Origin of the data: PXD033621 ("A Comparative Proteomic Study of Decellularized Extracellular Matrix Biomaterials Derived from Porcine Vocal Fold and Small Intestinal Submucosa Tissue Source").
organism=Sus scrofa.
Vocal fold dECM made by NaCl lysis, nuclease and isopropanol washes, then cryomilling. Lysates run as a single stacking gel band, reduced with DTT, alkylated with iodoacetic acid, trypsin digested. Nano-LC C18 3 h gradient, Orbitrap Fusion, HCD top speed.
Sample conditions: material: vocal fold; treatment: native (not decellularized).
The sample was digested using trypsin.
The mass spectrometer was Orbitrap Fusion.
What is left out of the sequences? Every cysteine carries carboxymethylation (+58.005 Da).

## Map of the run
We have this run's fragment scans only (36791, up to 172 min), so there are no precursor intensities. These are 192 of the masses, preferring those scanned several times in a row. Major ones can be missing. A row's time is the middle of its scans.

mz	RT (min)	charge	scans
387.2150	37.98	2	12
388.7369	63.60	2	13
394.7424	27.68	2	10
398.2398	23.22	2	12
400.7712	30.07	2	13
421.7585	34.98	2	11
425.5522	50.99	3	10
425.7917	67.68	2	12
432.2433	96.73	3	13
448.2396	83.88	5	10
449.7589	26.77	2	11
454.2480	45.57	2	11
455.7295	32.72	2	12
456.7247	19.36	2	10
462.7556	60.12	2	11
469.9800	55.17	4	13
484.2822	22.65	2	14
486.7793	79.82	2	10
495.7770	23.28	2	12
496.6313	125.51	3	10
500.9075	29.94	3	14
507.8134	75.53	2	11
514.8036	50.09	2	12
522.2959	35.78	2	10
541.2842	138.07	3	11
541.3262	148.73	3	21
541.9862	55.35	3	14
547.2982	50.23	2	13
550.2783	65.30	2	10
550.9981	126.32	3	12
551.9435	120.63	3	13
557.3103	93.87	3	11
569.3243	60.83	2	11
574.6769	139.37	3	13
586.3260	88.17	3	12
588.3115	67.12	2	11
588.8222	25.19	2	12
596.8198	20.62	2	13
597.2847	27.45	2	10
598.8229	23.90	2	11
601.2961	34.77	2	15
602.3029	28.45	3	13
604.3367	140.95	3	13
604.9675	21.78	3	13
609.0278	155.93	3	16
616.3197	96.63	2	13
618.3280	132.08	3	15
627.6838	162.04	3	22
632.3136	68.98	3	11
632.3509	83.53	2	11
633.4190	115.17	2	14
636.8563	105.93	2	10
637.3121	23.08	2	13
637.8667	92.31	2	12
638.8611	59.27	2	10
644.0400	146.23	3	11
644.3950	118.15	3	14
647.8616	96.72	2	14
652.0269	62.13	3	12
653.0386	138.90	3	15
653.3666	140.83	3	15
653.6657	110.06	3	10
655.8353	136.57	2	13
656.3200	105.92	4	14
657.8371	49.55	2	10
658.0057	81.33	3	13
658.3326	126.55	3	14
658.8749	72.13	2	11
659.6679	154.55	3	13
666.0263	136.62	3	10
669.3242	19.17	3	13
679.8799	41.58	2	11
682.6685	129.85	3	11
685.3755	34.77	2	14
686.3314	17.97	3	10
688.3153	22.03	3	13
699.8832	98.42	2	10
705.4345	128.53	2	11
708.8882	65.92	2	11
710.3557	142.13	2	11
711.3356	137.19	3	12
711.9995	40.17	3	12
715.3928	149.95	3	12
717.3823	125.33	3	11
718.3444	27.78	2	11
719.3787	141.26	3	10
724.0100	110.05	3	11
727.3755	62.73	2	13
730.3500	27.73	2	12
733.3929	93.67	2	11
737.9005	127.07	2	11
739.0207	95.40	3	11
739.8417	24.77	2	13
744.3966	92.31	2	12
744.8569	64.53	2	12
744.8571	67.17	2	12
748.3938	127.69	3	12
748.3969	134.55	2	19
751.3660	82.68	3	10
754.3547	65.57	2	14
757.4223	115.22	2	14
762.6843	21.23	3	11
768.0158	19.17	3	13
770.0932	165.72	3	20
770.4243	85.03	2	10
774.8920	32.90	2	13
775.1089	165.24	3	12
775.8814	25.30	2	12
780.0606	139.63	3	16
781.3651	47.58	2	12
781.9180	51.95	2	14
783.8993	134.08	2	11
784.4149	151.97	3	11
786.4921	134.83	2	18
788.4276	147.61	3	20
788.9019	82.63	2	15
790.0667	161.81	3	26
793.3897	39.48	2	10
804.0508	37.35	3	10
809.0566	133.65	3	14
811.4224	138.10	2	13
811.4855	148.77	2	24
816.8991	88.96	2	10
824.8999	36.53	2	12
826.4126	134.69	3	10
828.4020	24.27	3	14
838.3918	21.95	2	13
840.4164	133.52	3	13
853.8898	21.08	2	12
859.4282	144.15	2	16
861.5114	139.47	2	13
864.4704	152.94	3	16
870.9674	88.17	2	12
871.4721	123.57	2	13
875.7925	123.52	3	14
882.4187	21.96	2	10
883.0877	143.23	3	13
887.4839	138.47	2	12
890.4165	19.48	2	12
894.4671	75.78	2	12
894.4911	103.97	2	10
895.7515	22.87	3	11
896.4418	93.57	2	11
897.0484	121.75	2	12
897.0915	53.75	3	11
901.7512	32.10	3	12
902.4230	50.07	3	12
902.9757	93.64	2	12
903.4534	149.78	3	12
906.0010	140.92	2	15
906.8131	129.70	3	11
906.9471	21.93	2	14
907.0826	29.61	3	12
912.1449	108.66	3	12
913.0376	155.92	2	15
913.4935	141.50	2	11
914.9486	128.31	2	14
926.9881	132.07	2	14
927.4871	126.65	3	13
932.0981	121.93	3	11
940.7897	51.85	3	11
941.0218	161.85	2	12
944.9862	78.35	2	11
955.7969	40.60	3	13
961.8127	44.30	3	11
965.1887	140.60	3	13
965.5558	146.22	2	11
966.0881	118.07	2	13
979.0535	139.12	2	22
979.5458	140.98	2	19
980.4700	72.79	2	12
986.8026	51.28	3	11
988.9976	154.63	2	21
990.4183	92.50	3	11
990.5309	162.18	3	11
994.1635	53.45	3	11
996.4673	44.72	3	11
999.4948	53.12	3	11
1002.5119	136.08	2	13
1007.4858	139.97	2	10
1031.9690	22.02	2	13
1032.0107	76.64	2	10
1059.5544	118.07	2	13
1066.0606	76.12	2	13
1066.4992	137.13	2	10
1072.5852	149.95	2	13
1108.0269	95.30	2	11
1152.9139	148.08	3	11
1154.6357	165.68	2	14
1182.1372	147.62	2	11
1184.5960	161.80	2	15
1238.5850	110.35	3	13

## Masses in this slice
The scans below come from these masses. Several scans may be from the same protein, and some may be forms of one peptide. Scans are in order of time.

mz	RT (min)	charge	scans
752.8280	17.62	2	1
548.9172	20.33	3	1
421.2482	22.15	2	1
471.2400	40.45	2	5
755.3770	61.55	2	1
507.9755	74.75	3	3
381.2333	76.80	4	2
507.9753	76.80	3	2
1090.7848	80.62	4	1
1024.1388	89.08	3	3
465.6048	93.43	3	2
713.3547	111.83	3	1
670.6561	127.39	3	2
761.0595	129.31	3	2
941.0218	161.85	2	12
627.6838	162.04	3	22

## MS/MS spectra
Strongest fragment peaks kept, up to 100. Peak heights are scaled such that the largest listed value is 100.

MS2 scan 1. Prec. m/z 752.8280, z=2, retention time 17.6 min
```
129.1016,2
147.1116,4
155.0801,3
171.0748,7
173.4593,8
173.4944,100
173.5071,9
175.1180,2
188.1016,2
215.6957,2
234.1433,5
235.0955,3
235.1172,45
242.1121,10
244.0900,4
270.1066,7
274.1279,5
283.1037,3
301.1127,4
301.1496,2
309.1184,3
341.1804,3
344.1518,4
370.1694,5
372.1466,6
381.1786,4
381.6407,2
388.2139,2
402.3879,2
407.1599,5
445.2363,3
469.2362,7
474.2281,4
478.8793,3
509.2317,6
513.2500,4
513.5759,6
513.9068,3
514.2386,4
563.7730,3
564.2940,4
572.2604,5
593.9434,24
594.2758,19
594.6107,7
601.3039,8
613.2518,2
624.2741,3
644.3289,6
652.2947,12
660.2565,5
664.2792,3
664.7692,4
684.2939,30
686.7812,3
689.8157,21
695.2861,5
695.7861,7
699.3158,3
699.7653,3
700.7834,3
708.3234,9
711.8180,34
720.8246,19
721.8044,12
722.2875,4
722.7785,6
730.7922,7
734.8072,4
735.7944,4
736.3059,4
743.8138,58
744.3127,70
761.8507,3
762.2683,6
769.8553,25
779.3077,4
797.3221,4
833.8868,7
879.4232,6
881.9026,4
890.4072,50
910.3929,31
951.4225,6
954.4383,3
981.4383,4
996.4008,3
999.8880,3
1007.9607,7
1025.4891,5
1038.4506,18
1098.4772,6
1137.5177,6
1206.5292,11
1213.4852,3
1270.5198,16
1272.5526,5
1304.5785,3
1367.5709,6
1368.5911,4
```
Top candidate: HPGDFGADAQGAM[Oxidation]SK (secure, 99%)
Protein: Myoglobin (MB, P02189)
Peak annotations: 129.1016 (y1-H2O); 147.1116 (y1); 234.1433 (y2); 235.1172 (b2); 244.0900 (int(GAD)); 270.1066 (int(PGD)); 274.1279 (b3-H2O); 372.1466 (int(DAQG)); 381.1786 (y3); 388.2139 (y4-CH4SO); 407.1599 (b4); 445.2363 (y5-CH4SO); 509.2317 (y5); 644.3289 (y7-CH4SO); 652.2947 (y14-CH4SO²⁺); 664.2792 (b7-H2O); 684.2939 (y14²⁺); 708.3234 (y7); 720.8246 (precursor-CH4SO²⁺); 743.8138 (precursor-H2O²⁺); 744.3127 (precursor-NH3²⁺); 779.3077 (b8-H2O); 797.3221 (b8); 951.4225 (y10); 996.4008 (b10); 1098.4772 (y11); 1206.5292 (y13-CH4SO); 1213.4852 (y12); 1270.5198 (y13); 1367.5709 (y14)

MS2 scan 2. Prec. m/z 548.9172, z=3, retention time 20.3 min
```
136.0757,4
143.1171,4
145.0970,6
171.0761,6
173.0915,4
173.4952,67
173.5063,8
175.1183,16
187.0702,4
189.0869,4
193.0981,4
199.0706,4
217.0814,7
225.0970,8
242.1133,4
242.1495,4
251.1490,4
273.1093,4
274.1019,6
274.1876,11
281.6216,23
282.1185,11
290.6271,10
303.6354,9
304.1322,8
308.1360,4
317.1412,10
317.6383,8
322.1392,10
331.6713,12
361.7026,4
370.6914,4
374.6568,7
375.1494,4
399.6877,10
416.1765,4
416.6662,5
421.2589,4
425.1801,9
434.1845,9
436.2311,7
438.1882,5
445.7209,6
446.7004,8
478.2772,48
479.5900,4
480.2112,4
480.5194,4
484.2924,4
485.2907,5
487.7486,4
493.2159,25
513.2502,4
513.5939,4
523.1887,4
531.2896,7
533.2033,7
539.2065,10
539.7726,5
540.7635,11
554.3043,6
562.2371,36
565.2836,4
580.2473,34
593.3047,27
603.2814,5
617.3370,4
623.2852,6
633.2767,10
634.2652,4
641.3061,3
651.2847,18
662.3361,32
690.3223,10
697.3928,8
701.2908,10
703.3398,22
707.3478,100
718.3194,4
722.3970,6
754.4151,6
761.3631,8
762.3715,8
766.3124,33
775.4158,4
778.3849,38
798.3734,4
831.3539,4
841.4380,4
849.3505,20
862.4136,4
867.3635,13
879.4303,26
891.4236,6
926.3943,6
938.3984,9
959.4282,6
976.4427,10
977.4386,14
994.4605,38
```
Top candidate: HSGPNSADTANDGFVR (secure, 99%)
Protein: Heterogeneous nuclear ribonucleoprotein F (HNRNPF, A0A4X1U2Y8)
Peak annotations: 145.0970 (int(TA-CO)); 173.0915 (int(TA)); 175.1183 (y1); 187.0702 (int(AD)); 189.0869 (int(DT-CO)); 199.0706 (int(DT-H2O)); 217.0814 (int(DT)); 225.0970 (b2); 242.1133 (int(SGP)); 274.1019 (int(SAD)); 274.1876 (y2); 281.6216 (b6-H2O²⁺); 282.1185 (b3); 290.6271 (b6²⁺); 317.1412 (b7-H2O²⁺); 374.6568 (b8-H2O²⁺); 375.1494 (b8-NH3²⁺); 421.2589 (y3); 425.1801 (b9-H2O²⁺); 434.1845 (b9²⁺); 478.2772 (y4); 493.2159 (b5); 562.2371 (b6-H2O); 580.2473 (b6); 593.3047 (y5); 633.2767 (b7-H2O); 651.2847 (b7); 690.3223 (y6-NH3); 707.3478 (y6); 761.3631 (y7-NH3); 766.3124 (b8); 778.3849 (y7); 849.3505 (b9-H2O); 862.4136 (y8-NH3); 867.3635 (b9); 879.4303 (y8); 938.3984 (b10); 976.4427 (y9-H2O); 977.4386 (y9-NH3); 994.4605 (y9)

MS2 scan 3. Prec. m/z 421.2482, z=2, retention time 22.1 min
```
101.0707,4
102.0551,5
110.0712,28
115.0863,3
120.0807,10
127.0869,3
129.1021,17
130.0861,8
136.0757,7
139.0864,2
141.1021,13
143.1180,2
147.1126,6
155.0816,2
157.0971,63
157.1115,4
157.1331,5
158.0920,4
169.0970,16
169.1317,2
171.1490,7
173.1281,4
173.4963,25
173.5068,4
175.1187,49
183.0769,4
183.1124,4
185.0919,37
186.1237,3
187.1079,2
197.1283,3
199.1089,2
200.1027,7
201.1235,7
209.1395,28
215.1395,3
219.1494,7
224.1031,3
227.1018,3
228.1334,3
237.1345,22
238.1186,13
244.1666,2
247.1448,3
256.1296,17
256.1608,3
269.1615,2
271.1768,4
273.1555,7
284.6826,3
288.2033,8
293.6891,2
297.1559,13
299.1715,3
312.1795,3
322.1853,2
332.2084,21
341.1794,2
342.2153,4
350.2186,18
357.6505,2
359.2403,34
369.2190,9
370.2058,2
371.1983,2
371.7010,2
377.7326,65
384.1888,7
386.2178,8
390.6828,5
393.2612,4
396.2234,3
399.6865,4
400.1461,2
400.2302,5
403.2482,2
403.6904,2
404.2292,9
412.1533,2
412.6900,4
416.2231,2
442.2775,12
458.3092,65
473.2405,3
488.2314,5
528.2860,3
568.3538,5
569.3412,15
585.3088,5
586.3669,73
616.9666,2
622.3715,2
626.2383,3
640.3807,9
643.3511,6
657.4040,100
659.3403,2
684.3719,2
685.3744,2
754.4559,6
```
Top candidate: SPAQVALR (secure, 99%)
Protein: Aldo-keto reductase (AKR1C8, Q2TJA5)
Peak annotations: 101.0707 (immonium Q); 141.1021 (int(PA-CO)); 157.0971 (a2); 158.0920 (y1-NH3); 169.0970 (int(PA)); 175.1187 (y1); 185.0919 (b2); 200.1027 (int(AQ)); 228.1334 (a3); 238.1186 (b3-H2O); 256.1296 (b3); 271.1768 (y2-NH3); 288.2033 (y2); 293.6891 (y5²⁺); 297.1559 (int(PAQ)); 299.1715 (int(AQV)); 342.2153 (y3-NH3); 359.2403 (y3); 369.2190 (y7-NH3²⁺); 370.2058 (int(AQVA)); 377.7326 (y7²⁺); 384.1888 (b4); 396.2234 (int(PAQV)); 458.3092 (y4); 569.3412 (y5-NH3); 586.3669 (y5); 640.3807 (y6-NH3); 657.4040 (y6); 754.4559 (y7)

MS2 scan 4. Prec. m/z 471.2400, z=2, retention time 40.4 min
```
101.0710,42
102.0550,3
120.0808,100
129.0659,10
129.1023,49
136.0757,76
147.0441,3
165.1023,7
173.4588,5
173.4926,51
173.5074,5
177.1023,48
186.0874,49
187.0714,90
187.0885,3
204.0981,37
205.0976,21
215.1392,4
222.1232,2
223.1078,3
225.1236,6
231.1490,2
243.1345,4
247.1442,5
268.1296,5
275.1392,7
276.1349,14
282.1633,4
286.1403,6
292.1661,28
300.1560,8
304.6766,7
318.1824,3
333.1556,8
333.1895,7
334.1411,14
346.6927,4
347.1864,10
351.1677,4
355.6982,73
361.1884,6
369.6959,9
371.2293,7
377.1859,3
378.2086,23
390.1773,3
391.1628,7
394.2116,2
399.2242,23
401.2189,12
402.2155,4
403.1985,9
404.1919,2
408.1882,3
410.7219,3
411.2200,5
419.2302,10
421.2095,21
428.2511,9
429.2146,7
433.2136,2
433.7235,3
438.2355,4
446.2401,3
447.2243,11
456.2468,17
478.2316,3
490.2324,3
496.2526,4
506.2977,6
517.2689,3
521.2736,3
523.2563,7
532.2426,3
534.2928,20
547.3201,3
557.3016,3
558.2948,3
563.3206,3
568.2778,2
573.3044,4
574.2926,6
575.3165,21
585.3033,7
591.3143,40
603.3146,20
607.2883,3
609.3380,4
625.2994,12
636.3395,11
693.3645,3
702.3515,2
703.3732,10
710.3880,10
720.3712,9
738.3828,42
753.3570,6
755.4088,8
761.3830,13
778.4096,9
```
Top candidate: YKELGFQG (secure, 99%)
Protein: Myoglobin (MB, P02189)
Peak annotations: 101.0710 (immonium Q); 102.0550 (immonium E); 120.0808 (immonium F); 136.0757 (immonium Y); 177.1023 (int(GF-CO)); 186.0874 (y2-H2O); 187.0714 (y2-NH3); 187.0885 (y2-H2O iso1); 204.0981 (y2); 205.0976 (int(GF)); 215.1392 (int(EL-CO)); 225.1236 (int(EL-H2O)); 243.1345 (int(EL)); 275.1392 (b2-NH3); 276.1349 (int(FQ)); 292.1661 (b2); 300.1560 (int(ELG)); 318.1824 (int(LGF)); 333.1556 (y3-H2O); 334.1411 (y3-NH3); 351.1677 (y3); 369.6959 (b6²⁺); 371.2293 (int(KEL)); 390.1773 (y4-H2O); 391.1628 (y4-NH3); 403.1985 (b3-H2O); 408.1882 (y4); 421.2095 (b3); 428.2511 (int(KELG)); 433.7235 (b7²⁺); 446.2401 (int(LGFQ)); 447.2243 (int(ELGF)); 506.2977 (a4); 517.2689 (b4-NH3); 521.2736 (y5); 534.2928 (b4); 563.3206 (a5); 573.3044 (b5-H2O); 574.2926 (b5-NH3); 591.3143 (b5); 710.3880 (a6); 720.3712 (b6-H2O); 738.3828 (b6); 761.3830 (y7-NH3); 778.4096 (y7)

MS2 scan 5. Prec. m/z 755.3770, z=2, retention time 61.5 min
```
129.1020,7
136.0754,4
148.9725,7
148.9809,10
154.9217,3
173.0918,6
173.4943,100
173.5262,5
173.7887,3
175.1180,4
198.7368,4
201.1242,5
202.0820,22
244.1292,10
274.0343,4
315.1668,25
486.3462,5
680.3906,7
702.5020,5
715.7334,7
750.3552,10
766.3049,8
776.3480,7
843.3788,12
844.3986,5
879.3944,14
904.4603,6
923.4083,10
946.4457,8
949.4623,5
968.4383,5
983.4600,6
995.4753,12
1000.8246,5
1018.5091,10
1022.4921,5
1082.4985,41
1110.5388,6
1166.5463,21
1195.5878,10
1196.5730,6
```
Top candidate: SNLISGSVM[Oxidation]SIEEK (probable, 90%)
Protein: Prenylcysteine oxidase 1 (A0A8D0SAL8)
Peak annotations: 129.1020 (y1-H2O); 202.0820 (b2); 244.1292 (int(GSV)); 315.1668 (b3); 995.4753 (y9); 1018.5091 (y10-CH4SO); 1082.4985 (y10); 1195.5878 (y11)

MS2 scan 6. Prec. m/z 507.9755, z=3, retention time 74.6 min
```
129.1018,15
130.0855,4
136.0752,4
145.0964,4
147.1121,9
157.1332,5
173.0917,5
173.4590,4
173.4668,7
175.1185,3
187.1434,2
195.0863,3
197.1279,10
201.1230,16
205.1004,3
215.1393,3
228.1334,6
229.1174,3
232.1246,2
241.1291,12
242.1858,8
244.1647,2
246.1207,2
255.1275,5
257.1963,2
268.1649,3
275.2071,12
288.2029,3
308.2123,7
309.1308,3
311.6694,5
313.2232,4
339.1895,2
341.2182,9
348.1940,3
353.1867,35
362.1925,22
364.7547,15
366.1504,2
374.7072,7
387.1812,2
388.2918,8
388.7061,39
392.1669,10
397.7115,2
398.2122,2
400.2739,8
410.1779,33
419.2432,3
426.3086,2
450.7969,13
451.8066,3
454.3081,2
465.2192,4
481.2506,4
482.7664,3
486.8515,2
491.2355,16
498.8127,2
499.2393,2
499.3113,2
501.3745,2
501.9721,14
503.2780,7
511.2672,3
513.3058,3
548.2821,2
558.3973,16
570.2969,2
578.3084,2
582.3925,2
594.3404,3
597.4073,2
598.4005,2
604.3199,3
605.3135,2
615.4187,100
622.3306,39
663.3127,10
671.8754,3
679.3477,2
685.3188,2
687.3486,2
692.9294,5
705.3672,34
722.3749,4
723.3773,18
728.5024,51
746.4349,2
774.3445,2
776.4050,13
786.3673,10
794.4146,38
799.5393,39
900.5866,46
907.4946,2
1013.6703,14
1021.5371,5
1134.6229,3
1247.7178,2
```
Top candidate: HGNTVLTALGGILKK (secure, 99%)
Protein: Myoglobin (MB, P02189)
Peak annotations: 129.1018 (y1-H2O); 130.0855 (y1-NH3); 145.0964 (int(TA-CO)); 147.1121 (y1); 173.0917 (int(TA)); 187.1434 (int(LT-CO)); 195.0863 (b2); 197.1279 (int(LT-H2O)); 201.1230 (int(TV)); 215.1393 (int(LT)); 228.1334 (int(LGG)); 242.1858 (int(LK)); 246.1207 (b5-H2O²⁺); 255.1275 (b5²⁺); 257.1963 (y2-H2O); 275.2071 (y2); 308.2123 (y6²⁺); 309.1308 (b3); 311.6694 (b6²⁺); 341.2182 (int(LGGI)); 353.1867 (b7-H2O²⁺); 362.1925 (b7²⁺); 364.7547 (y7²⁺); 388.2918 (y3); 388.7061 (b8-H2O²⁺); 392.1669 (b4-H2O); 397.7115 (b8²⁺); 400.2739 (y8²⁺); 410.1779 (b4); 450.7969 (y9²⁺); 482.7664 (b10²⁺); 491.2355 (b5-H2O); 501.3745 (y4); 501.9721 (precursor-H2O³⁺); 558.3973 (y5); 604.3199 (b6-H2O); 615.4187 (y6); 622.3306 (b6); 692.9294 (y14²⁺); 705.3672 (b7-H2O); 723.3773 (b7); 728.5024 (y7); 776.4050 (b8-H2O); 794.4146 (b8); 799.5393 (y8); 900.5866 (y9); 907.4946 (b9); 1013.6703 (y10); 1021.5371 (b11); 1134.6229 (b12); 1247.7178 (b13)

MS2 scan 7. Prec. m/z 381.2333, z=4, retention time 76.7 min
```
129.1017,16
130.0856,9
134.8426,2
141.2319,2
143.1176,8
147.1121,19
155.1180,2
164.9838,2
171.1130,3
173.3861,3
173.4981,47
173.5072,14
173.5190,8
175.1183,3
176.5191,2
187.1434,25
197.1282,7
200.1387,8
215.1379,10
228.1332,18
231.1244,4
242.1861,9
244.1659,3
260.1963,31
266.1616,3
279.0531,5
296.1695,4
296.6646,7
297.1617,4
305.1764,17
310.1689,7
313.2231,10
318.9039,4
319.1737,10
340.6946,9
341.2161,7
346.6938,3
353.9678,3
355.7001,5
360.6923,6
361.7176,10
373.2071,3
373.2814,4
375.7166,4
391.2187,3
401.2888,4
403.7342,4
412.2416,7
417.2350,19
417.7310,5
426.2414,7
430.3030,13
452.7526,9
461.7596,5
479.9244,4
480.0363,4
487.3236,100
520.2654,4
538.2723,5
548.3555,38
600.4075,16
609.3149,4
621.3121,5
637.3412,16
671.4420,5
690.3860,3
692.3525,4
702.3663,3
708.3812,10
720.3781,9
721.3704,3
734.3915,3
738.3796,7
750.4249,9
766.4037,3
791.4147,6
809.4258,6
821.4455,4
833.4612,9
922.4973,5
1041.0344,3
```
Top candidate: KHGNTVLTALGGILK (secure, 99%)
Protein: Myoglobin (MB, P02189)
Peak annotations: 129.1017 (y1-H2O); 130.0856 (y1-NH3); 143.1176 (int(LG-CO)); 147.1121 (y1); 171.1130 (int(LG)); 187.1434 (y3²⁺); 197.1282 (int(LT-H2O)); 215.1379 (int(LT)); 228.1332 (int(LGG)); 242.1861 (y2-H2O); 244.1659 (y5²⁺); 260.1963 (y2); 266.1616 (b2); 305.1764 (b3-H2O); 310.1689 (b6-H2O²⁺); 319.1737 (b6²⁺); 341.2161 (int(LGGI)); 373.2814 (y3); 375.7166 (b7²⁺); 417.2350 (b8-H2O²⁺); 417.7310 (b8-NH3²⁺); 426.2414 (b8²⁺); 430.3030 (y4); 452.7526 (b9-H2O²⁺); 461.7596 (b9²⁺); 487.3236 (y5); 520.2654 (b5-H2O); 538.2723 (b5); 600.4075 (y6); 637.3412 (b6); 671.4420 (y7); 750.4249 (b7); 833.4612 (b8-H2O); 922.4973 (b9)

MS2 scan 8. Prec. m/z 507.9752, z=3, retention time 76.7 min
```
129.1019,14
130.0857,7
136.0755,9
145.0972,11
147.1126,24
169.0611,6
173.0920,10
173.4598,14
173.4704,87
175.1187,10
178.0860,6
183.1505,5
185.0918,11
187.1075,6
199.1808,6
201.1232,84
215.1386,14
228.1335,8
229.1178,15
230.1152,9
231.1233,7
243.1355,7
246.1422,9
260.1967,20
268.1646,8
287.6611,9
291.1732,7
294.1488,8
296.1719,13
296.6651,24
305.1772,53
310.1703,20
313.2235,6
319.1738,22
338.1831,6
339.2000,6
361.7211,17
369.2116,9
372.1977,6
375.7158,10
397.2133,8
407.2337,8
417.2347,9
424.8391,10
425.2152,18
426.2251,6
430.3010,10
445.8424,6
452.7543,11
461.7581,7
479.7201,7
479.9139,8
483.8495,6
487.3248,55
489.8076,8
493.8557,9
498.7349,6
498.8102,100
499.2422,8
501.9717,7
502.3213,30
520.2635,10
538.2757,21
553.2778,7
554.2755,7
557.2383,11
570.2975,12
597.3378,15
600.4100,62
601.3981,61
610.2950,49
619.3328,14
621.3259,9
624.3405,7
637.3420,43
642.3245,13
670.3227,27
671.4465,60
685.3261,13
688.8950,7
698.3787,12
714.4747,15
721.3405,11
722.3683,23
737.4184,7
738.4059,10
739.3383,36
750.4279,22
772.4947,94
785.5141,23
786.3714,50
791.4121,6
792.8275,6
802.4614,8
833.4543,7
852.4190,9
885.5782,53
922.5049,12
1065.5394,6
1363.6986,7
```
The same neutral mass as scan 7, at another charge and at about the same time. The peaks in common include that scan's b9, b9²⁺, y1, y2, y4, y5, y6 and y7.
Top candidate: KHGNTVLTALGGILK (secure, 99%)
Protein: Myoglobin (MB, P02189)
Peak annotations: 129.1019 (y1-H2O); 130.0857 (y1-NH3); 147.1126 (y1); 228.1335 (int(LGG)); 260.1967 (y2); 305.1772 (b3-H2O); 310.1703 (b6-H2O²⁺); 319.1738 (b6²⁺); 375.7158 (b7²⁺); 417.2347 (b8-H2O²⁺); 430.3010 (y4); 452.7543 (b9-H2O²⁺); 461.7581 (b9²⁺); 487.3248 (y5); 501.9717 (precursor-H2O³⁺); 520.2635 (b5-H2O); 538.2757 (b5); 600.4100 (y6); 619.3328 (b6-H2O); 637.3420 (b6); 671.4465 (y7); 688.8950 (y14-NH3²⁺); 750.4279 (b7); 772.4947 (y8); 833.4543 (b8-H2O); 885.5782 (y9); 922.5049 (b9)

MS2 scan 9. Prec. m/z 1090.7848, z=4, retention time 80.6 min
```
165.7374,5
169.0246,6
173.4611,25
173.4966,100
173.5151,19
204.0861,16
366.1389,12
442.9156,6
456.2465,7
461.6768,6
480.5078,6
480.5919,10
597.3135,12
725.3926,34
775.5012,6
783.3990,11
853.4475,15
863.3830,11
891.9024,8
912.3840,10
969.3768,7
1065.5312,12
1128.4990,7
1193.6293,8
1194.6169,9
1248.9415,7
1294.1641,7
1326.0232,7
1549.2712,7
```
Top candidate: unknown

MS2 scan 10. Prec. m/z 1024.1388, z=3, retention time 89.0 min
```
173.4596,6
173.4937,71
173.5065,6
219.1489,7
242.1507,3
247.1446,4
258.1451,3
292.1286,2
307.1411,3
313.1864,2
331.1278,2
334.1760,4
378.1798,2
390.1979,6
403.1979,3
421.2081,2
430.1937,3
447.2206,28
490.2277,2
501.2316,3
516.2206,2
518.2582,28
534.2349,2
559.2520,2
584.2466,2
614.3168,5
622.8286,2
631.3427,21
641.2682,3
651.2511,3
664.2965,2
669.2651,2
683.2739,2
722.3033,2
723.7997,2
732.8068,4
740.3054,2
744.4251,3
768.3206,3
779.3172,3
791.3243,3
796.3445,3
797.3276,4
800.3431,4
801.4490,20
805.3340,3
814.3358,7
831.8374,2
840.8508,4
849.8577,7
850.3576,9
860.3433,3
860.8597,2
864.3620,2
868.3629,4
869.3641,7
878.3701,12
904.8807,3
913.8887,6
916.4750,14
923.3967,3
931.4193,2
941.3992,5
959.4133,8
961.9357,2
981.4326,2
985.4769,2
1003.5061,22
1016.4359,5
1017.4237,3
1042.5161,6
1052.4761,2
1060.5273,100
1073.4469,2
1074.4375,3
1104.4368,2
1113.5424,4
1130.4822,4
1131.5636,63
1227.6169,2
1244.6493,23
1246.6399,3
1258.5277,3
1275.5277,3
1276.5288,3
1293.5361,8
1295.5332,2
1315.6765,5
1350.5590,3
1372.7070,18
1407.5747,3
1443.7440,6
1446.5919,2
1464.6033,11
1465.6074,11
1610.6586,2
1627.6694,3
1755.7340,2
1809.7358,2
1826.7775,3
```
Top candidate: FVSSSSSGGYGGGYGGGYAGALAGSDGLLAGNEK (secure, 99%)
Protein: Keratin, type I cytoskeletal 19 (KRT19, A0A8D1XKL1) (or a close relative)
Peak annotations: 219.1489 (a2); 242.1507 (int(GAL)); 247.1446 (b2); 258.1451 (y2-H2O); 292.1286 (int(GYA)); 313.1864 (int(AGAL)); 331.1278 (int(AGSD)); 334.1760 (b3); 390.1979 (y3); 403.1979 (b4-H2O); 421.2081 (b4); 430.1937 (y4-NH3); 447.2206 (y4); 490.2277 (b5-H2O); 501.2316 (y5-NH3); 518.2582 (y5); 614.3168 (y6-NH3); 622.8286 (y13²⁺); 631.3427 (y6); 664.2965 (b7-H2O); 744.4251 (y7); 796.3445 (b9); 801.4490 (y8); 916.4750 (y9); 931.4193 (a10); 941.3992 (b10-H2O); 959.4133 (b10); 1003.5061 (y10); 1016.4359 (b11); 1042.5161 (y11-H2O); 1060.5273 (y11); 1073.4469 (b12); 1130.4822 (b13); 1131.5636 (y12); 1227.6169 (y13-NH3); 1244.6493 (y13); 1275.5277 (b14-H2O); 1276.5288 (b14-H2O iso1); 1293.5361 (b14); 1315.6765 (y14); 1350.5590 (b15); 1372.7070 (y15); 1407.5747 (b16); 1443.7440 (y16); 1446.5919 (b17-H2O); 1464.6033 (b17); 1465.6074 (b17 iso1); 1627.6694 (b18); 1755.7340 (b20); 1826.7775 (b21)

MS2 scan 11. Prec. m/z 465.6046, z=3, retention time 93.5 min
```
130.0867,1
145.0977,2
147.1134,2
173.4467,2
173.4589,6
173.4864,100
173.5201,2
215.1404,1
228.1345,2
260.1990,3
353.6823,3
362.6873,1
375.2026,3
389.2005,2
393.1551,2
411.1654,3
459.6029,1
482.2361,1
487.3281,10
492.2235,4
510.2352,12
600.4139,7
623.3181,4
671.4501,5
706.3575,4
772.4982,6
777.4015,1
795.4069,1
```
Against scan 8, the neutral mass is about 127.11 Da lighter. Recurring here: scan 8's y1, y2, y5, y6, y7 and y8. Moved by the same mass: that scan's b5 to 411.1654 (b4 here), b6 to 510.2352 (b5 here), b7 to 623.3181 (b6 here), b9 to 795.4069 (b8 here).
Top candidate: HGN[Deamidated]TVLTALGGILK (probable, 95%)
Protein: Myoglobin (MB, P02189)
Peak annotations: 130.0867 (y1-NH3); 147.1134 (y1); 228.1345 (int(LGG)); 260.1990 (y2); 353.6823 (b7-H2O²⁺); 362.6873 (b7²⁺); 389.2005 (b8-H2O²⁺); 393.1551 (b4-H2O); 411.1654 (b4); 459.6029 (precursor-H2O³⁺); 482.2361 (a5); 487.3281 (y5); 492.2235 (b5-H2O); 510.2352 (b5); 600.4139 (y6); 623.3181 (b6); 671.4501 (y7); 706.3575 (b7-H2O); 772.4982 (y8); 777.4015 (b8-H2O); 795.4069 (b8)

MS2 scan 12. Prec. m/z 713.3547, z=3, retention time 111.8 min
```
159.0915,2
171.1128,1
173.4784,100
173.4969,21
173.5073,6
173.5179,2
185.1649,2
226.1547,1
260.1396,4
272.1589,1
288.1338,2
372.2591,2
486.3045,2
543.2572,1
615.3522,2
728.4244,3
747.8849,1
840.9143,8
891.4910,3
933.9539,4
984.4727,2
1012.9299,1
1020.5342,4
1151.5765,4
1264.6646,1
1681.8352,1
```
Top candidate: GITWGEETLMEYLENPKK (secure, 99%)
Protein: Cytochrome c (CYCS, P62895)
Peak annotations: 159.0915 (immonium W); 171.1128 (b2); 272.1589 (b3); 372.2591 (y3); 486.3045 (y4); 615.3522 (y5); 728.4244 (y6); 747.8849 (y12²⁺); 840.9143 (y14²⁺); 891.4910 (y7); 933.9539 (y15²⁺); 984.4727 (y16²⁺); 1020.5342 (y8); 1151.5765 (y9); 1264.6646 (y10)

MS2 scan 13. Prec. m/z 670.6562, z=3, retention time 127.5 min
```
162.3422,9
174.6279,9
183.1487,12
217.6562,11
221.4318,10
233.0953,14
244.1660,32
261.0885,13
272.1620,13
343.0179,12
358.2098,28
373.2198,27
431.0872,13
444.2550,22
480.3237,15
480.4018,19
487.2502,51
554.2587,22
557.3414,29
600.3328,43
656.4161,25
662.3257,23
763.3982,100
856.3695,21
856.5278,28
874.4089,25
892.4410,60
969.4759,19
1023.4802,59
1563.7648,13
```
Relative to scan 12, the neutral mass is about 128.10 Da lighter. Shared peaks include that scan's b3. Moved by the same mass: that scan's y3 to 244.1660 (y2 here), y4 to 358.2098 (y3 here), y5 to 487.2502 (y4 here), y6 to 600.3328 (y5 here), y7 to 763.3982 (y6 here).
Top candidate: GITWGEETLMEYLENPK (secure, 99%)
Protein: Cytochrome c (CYCS, P62895)
Peak annotations: 233.0953 (int(ME-CO)); 244.1660 (y2); 261.0885 (int(ME)); 272.1620 (b3); 358.2098 (y3); 487.2502 (y4); 600.3328 (y5); 763.3982 (y6); 892.4410 (y7); 969.4759 (b9-H2O); 1023.4802 (y8)

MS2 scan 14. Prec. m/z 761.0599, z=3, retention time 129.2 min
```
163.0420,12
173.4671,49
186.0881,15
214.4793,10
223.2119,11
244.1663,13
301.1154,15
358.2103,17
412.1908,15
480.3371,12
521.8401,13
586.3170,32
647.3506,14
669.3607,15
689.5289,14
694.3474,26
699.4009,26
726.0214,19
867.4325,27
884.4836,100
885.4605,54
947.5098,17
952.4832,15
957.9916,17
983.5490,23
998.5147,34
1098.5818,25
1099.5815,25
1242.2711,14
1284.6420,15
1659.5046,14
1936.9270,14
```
Top candidate: QALDQLSEIGQDVGQLLDNPK (probable, 90%)
Protein: Utrophin (A0A4X1VQ13)
Peak annotations: 186.0881 (int(GQ)); 244.1663 (y2); 301.1154 (int(GQD)); 358.2103 (y3); 586.3170 (y5); 669.3607 (b6); 699.4009 (y6); 867.4325 (b8-H2O); 884.4836 (y8); 983.5490 (y9); 998.5147 (b9); 1098.5818 (y10); 1099.5815 (y10 iso1)

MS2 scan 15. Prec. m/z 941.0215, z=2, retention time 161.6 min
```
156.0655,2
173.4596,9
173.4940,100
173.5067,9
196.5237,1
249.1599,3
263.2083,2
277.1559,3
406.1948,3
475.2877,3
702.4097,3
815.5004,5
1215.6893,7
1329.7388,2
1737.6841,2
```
Top candidate: YLEFISEAIIQVLQSK (probable, 90%)
Protein: Myoglobin (MB, P02189)
Peak annotations: 249.1599 (a2); 277.1559 (b2); 406.1948 (b3); 475.2877 (y4); 702.4097 (y6); 815.5004 (y7); 1215.6893 (y11)

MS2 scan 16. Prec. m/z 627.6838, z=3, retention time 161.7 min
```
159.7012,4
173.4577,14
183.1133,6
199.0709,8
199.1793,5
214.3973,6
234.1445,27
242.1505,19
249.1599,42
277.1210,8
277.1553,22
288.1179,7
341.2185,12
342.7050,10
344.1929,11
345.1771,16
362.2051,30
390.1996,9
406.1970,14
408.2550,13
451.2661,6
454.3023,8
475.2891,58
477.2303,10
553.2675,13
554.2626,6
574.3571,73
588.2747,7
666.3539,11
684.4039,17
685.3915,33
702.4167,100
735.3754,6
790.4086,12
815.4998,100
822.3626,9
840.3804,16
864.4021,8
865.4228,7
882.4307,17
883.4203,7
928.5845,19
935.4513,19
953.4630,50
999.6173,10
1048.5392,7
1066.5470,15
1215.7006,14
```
The same neutral mass as scan 15, at another charge and at about the same time. Recurring here: that scan's b2, b3, y4, y6, y7 and y11.
Top candidate: YLEFISEAIIQVLQSK (secure, 99%)
Protein: Myoglobin (MB, P02189)
Peak annotations: 234.1445 (y2); 242.1505 (int(IQ)); 249.1599 (a2); 277.1210 (int(EF)); 277.1553 (b2); 288.1179 (int(SEA)); 341.2185 (int(IQV)); 342.7050 (y6-H2O²⁺); 344.1929 (y3-H2O); 345.1771 (y3-NH3); 362.2051 (y3); 406.1970 (b3); 408.2550 (y7²⁺); 454.3023 (int(IIQV)); 475.2891 (y4); 553.2675 (b4); 574.3571 (y5); 666.3539 (b5); 684.4039 (y6-H2O); 685.3915 (y6-NH3); 702.4167 (y6); 735.3754 (b6-H2O); 815.4998 (y7); 882.4307 (b7); 928.5845 (y8); 935.4513 (b8-H2O); 953.4630 (b8); 999.6173 (y9); 1048.5392 (b9-H2O); 1066.5470 (b9); 1215.7006 (y11)

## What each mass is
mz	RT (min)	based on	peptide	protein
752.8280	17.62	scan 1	HPGDFGADAQGAM[Oxidation]SK	MB
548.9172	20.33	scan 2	HSGPNSADTANDGFVR	HNRNPF
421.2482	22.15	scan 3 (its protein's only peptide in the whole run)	SPAQVALR	AKR1C8 (rests on one peptide)
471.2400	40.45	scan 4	YKELGFQG	MB
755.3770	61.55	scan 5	SNLISGSVM[Oxidation]SIEEK	Prenylcysteine oxidase 1 (A0A8D0SAL8)
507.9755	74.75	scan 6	HGNTVLTALGGILKK	MB
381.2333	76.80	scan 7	KHGNTVLTALGGILK	MB
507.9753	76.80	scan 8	KHGNTVLTALGGILK	MB
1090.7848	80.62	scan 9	unassigned	-
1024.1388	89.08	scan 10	FVSSSSSGGYGGGYGGGYAGALAGSDGLLAGNEK	KRT19 (or a close relative)
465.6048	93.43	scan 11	HGN[Deamidated]TVLTALGGILK	MB
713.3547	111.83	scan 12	GITWGEETLMEYLENPKK	CYCS
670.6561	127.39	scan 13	GITWGEETLMEYLENPK	CYCS
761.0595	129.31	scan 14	QALDQLSEIGQDVGQLLDNPK	Utrophin (A0A4X1VQ13)
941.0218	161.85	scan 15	YLEFISEAIIQVLQSK	MB
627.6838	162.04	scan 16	YLEFISEAIIQVLQSK	MB

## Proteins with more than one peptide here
- Scans 1, 4, 6, 7, 8, 11, 15 and 16: 6 peptides of Myoglobin (MB, P02189). These scans cover residues 64-79, 104-134 and 147-154 of its 154 residues.
- Scans 12 and 13: 2 peptides of Cytochrome c (CYCS, P62895). These scans cover residues 57-74 of its 105 residues.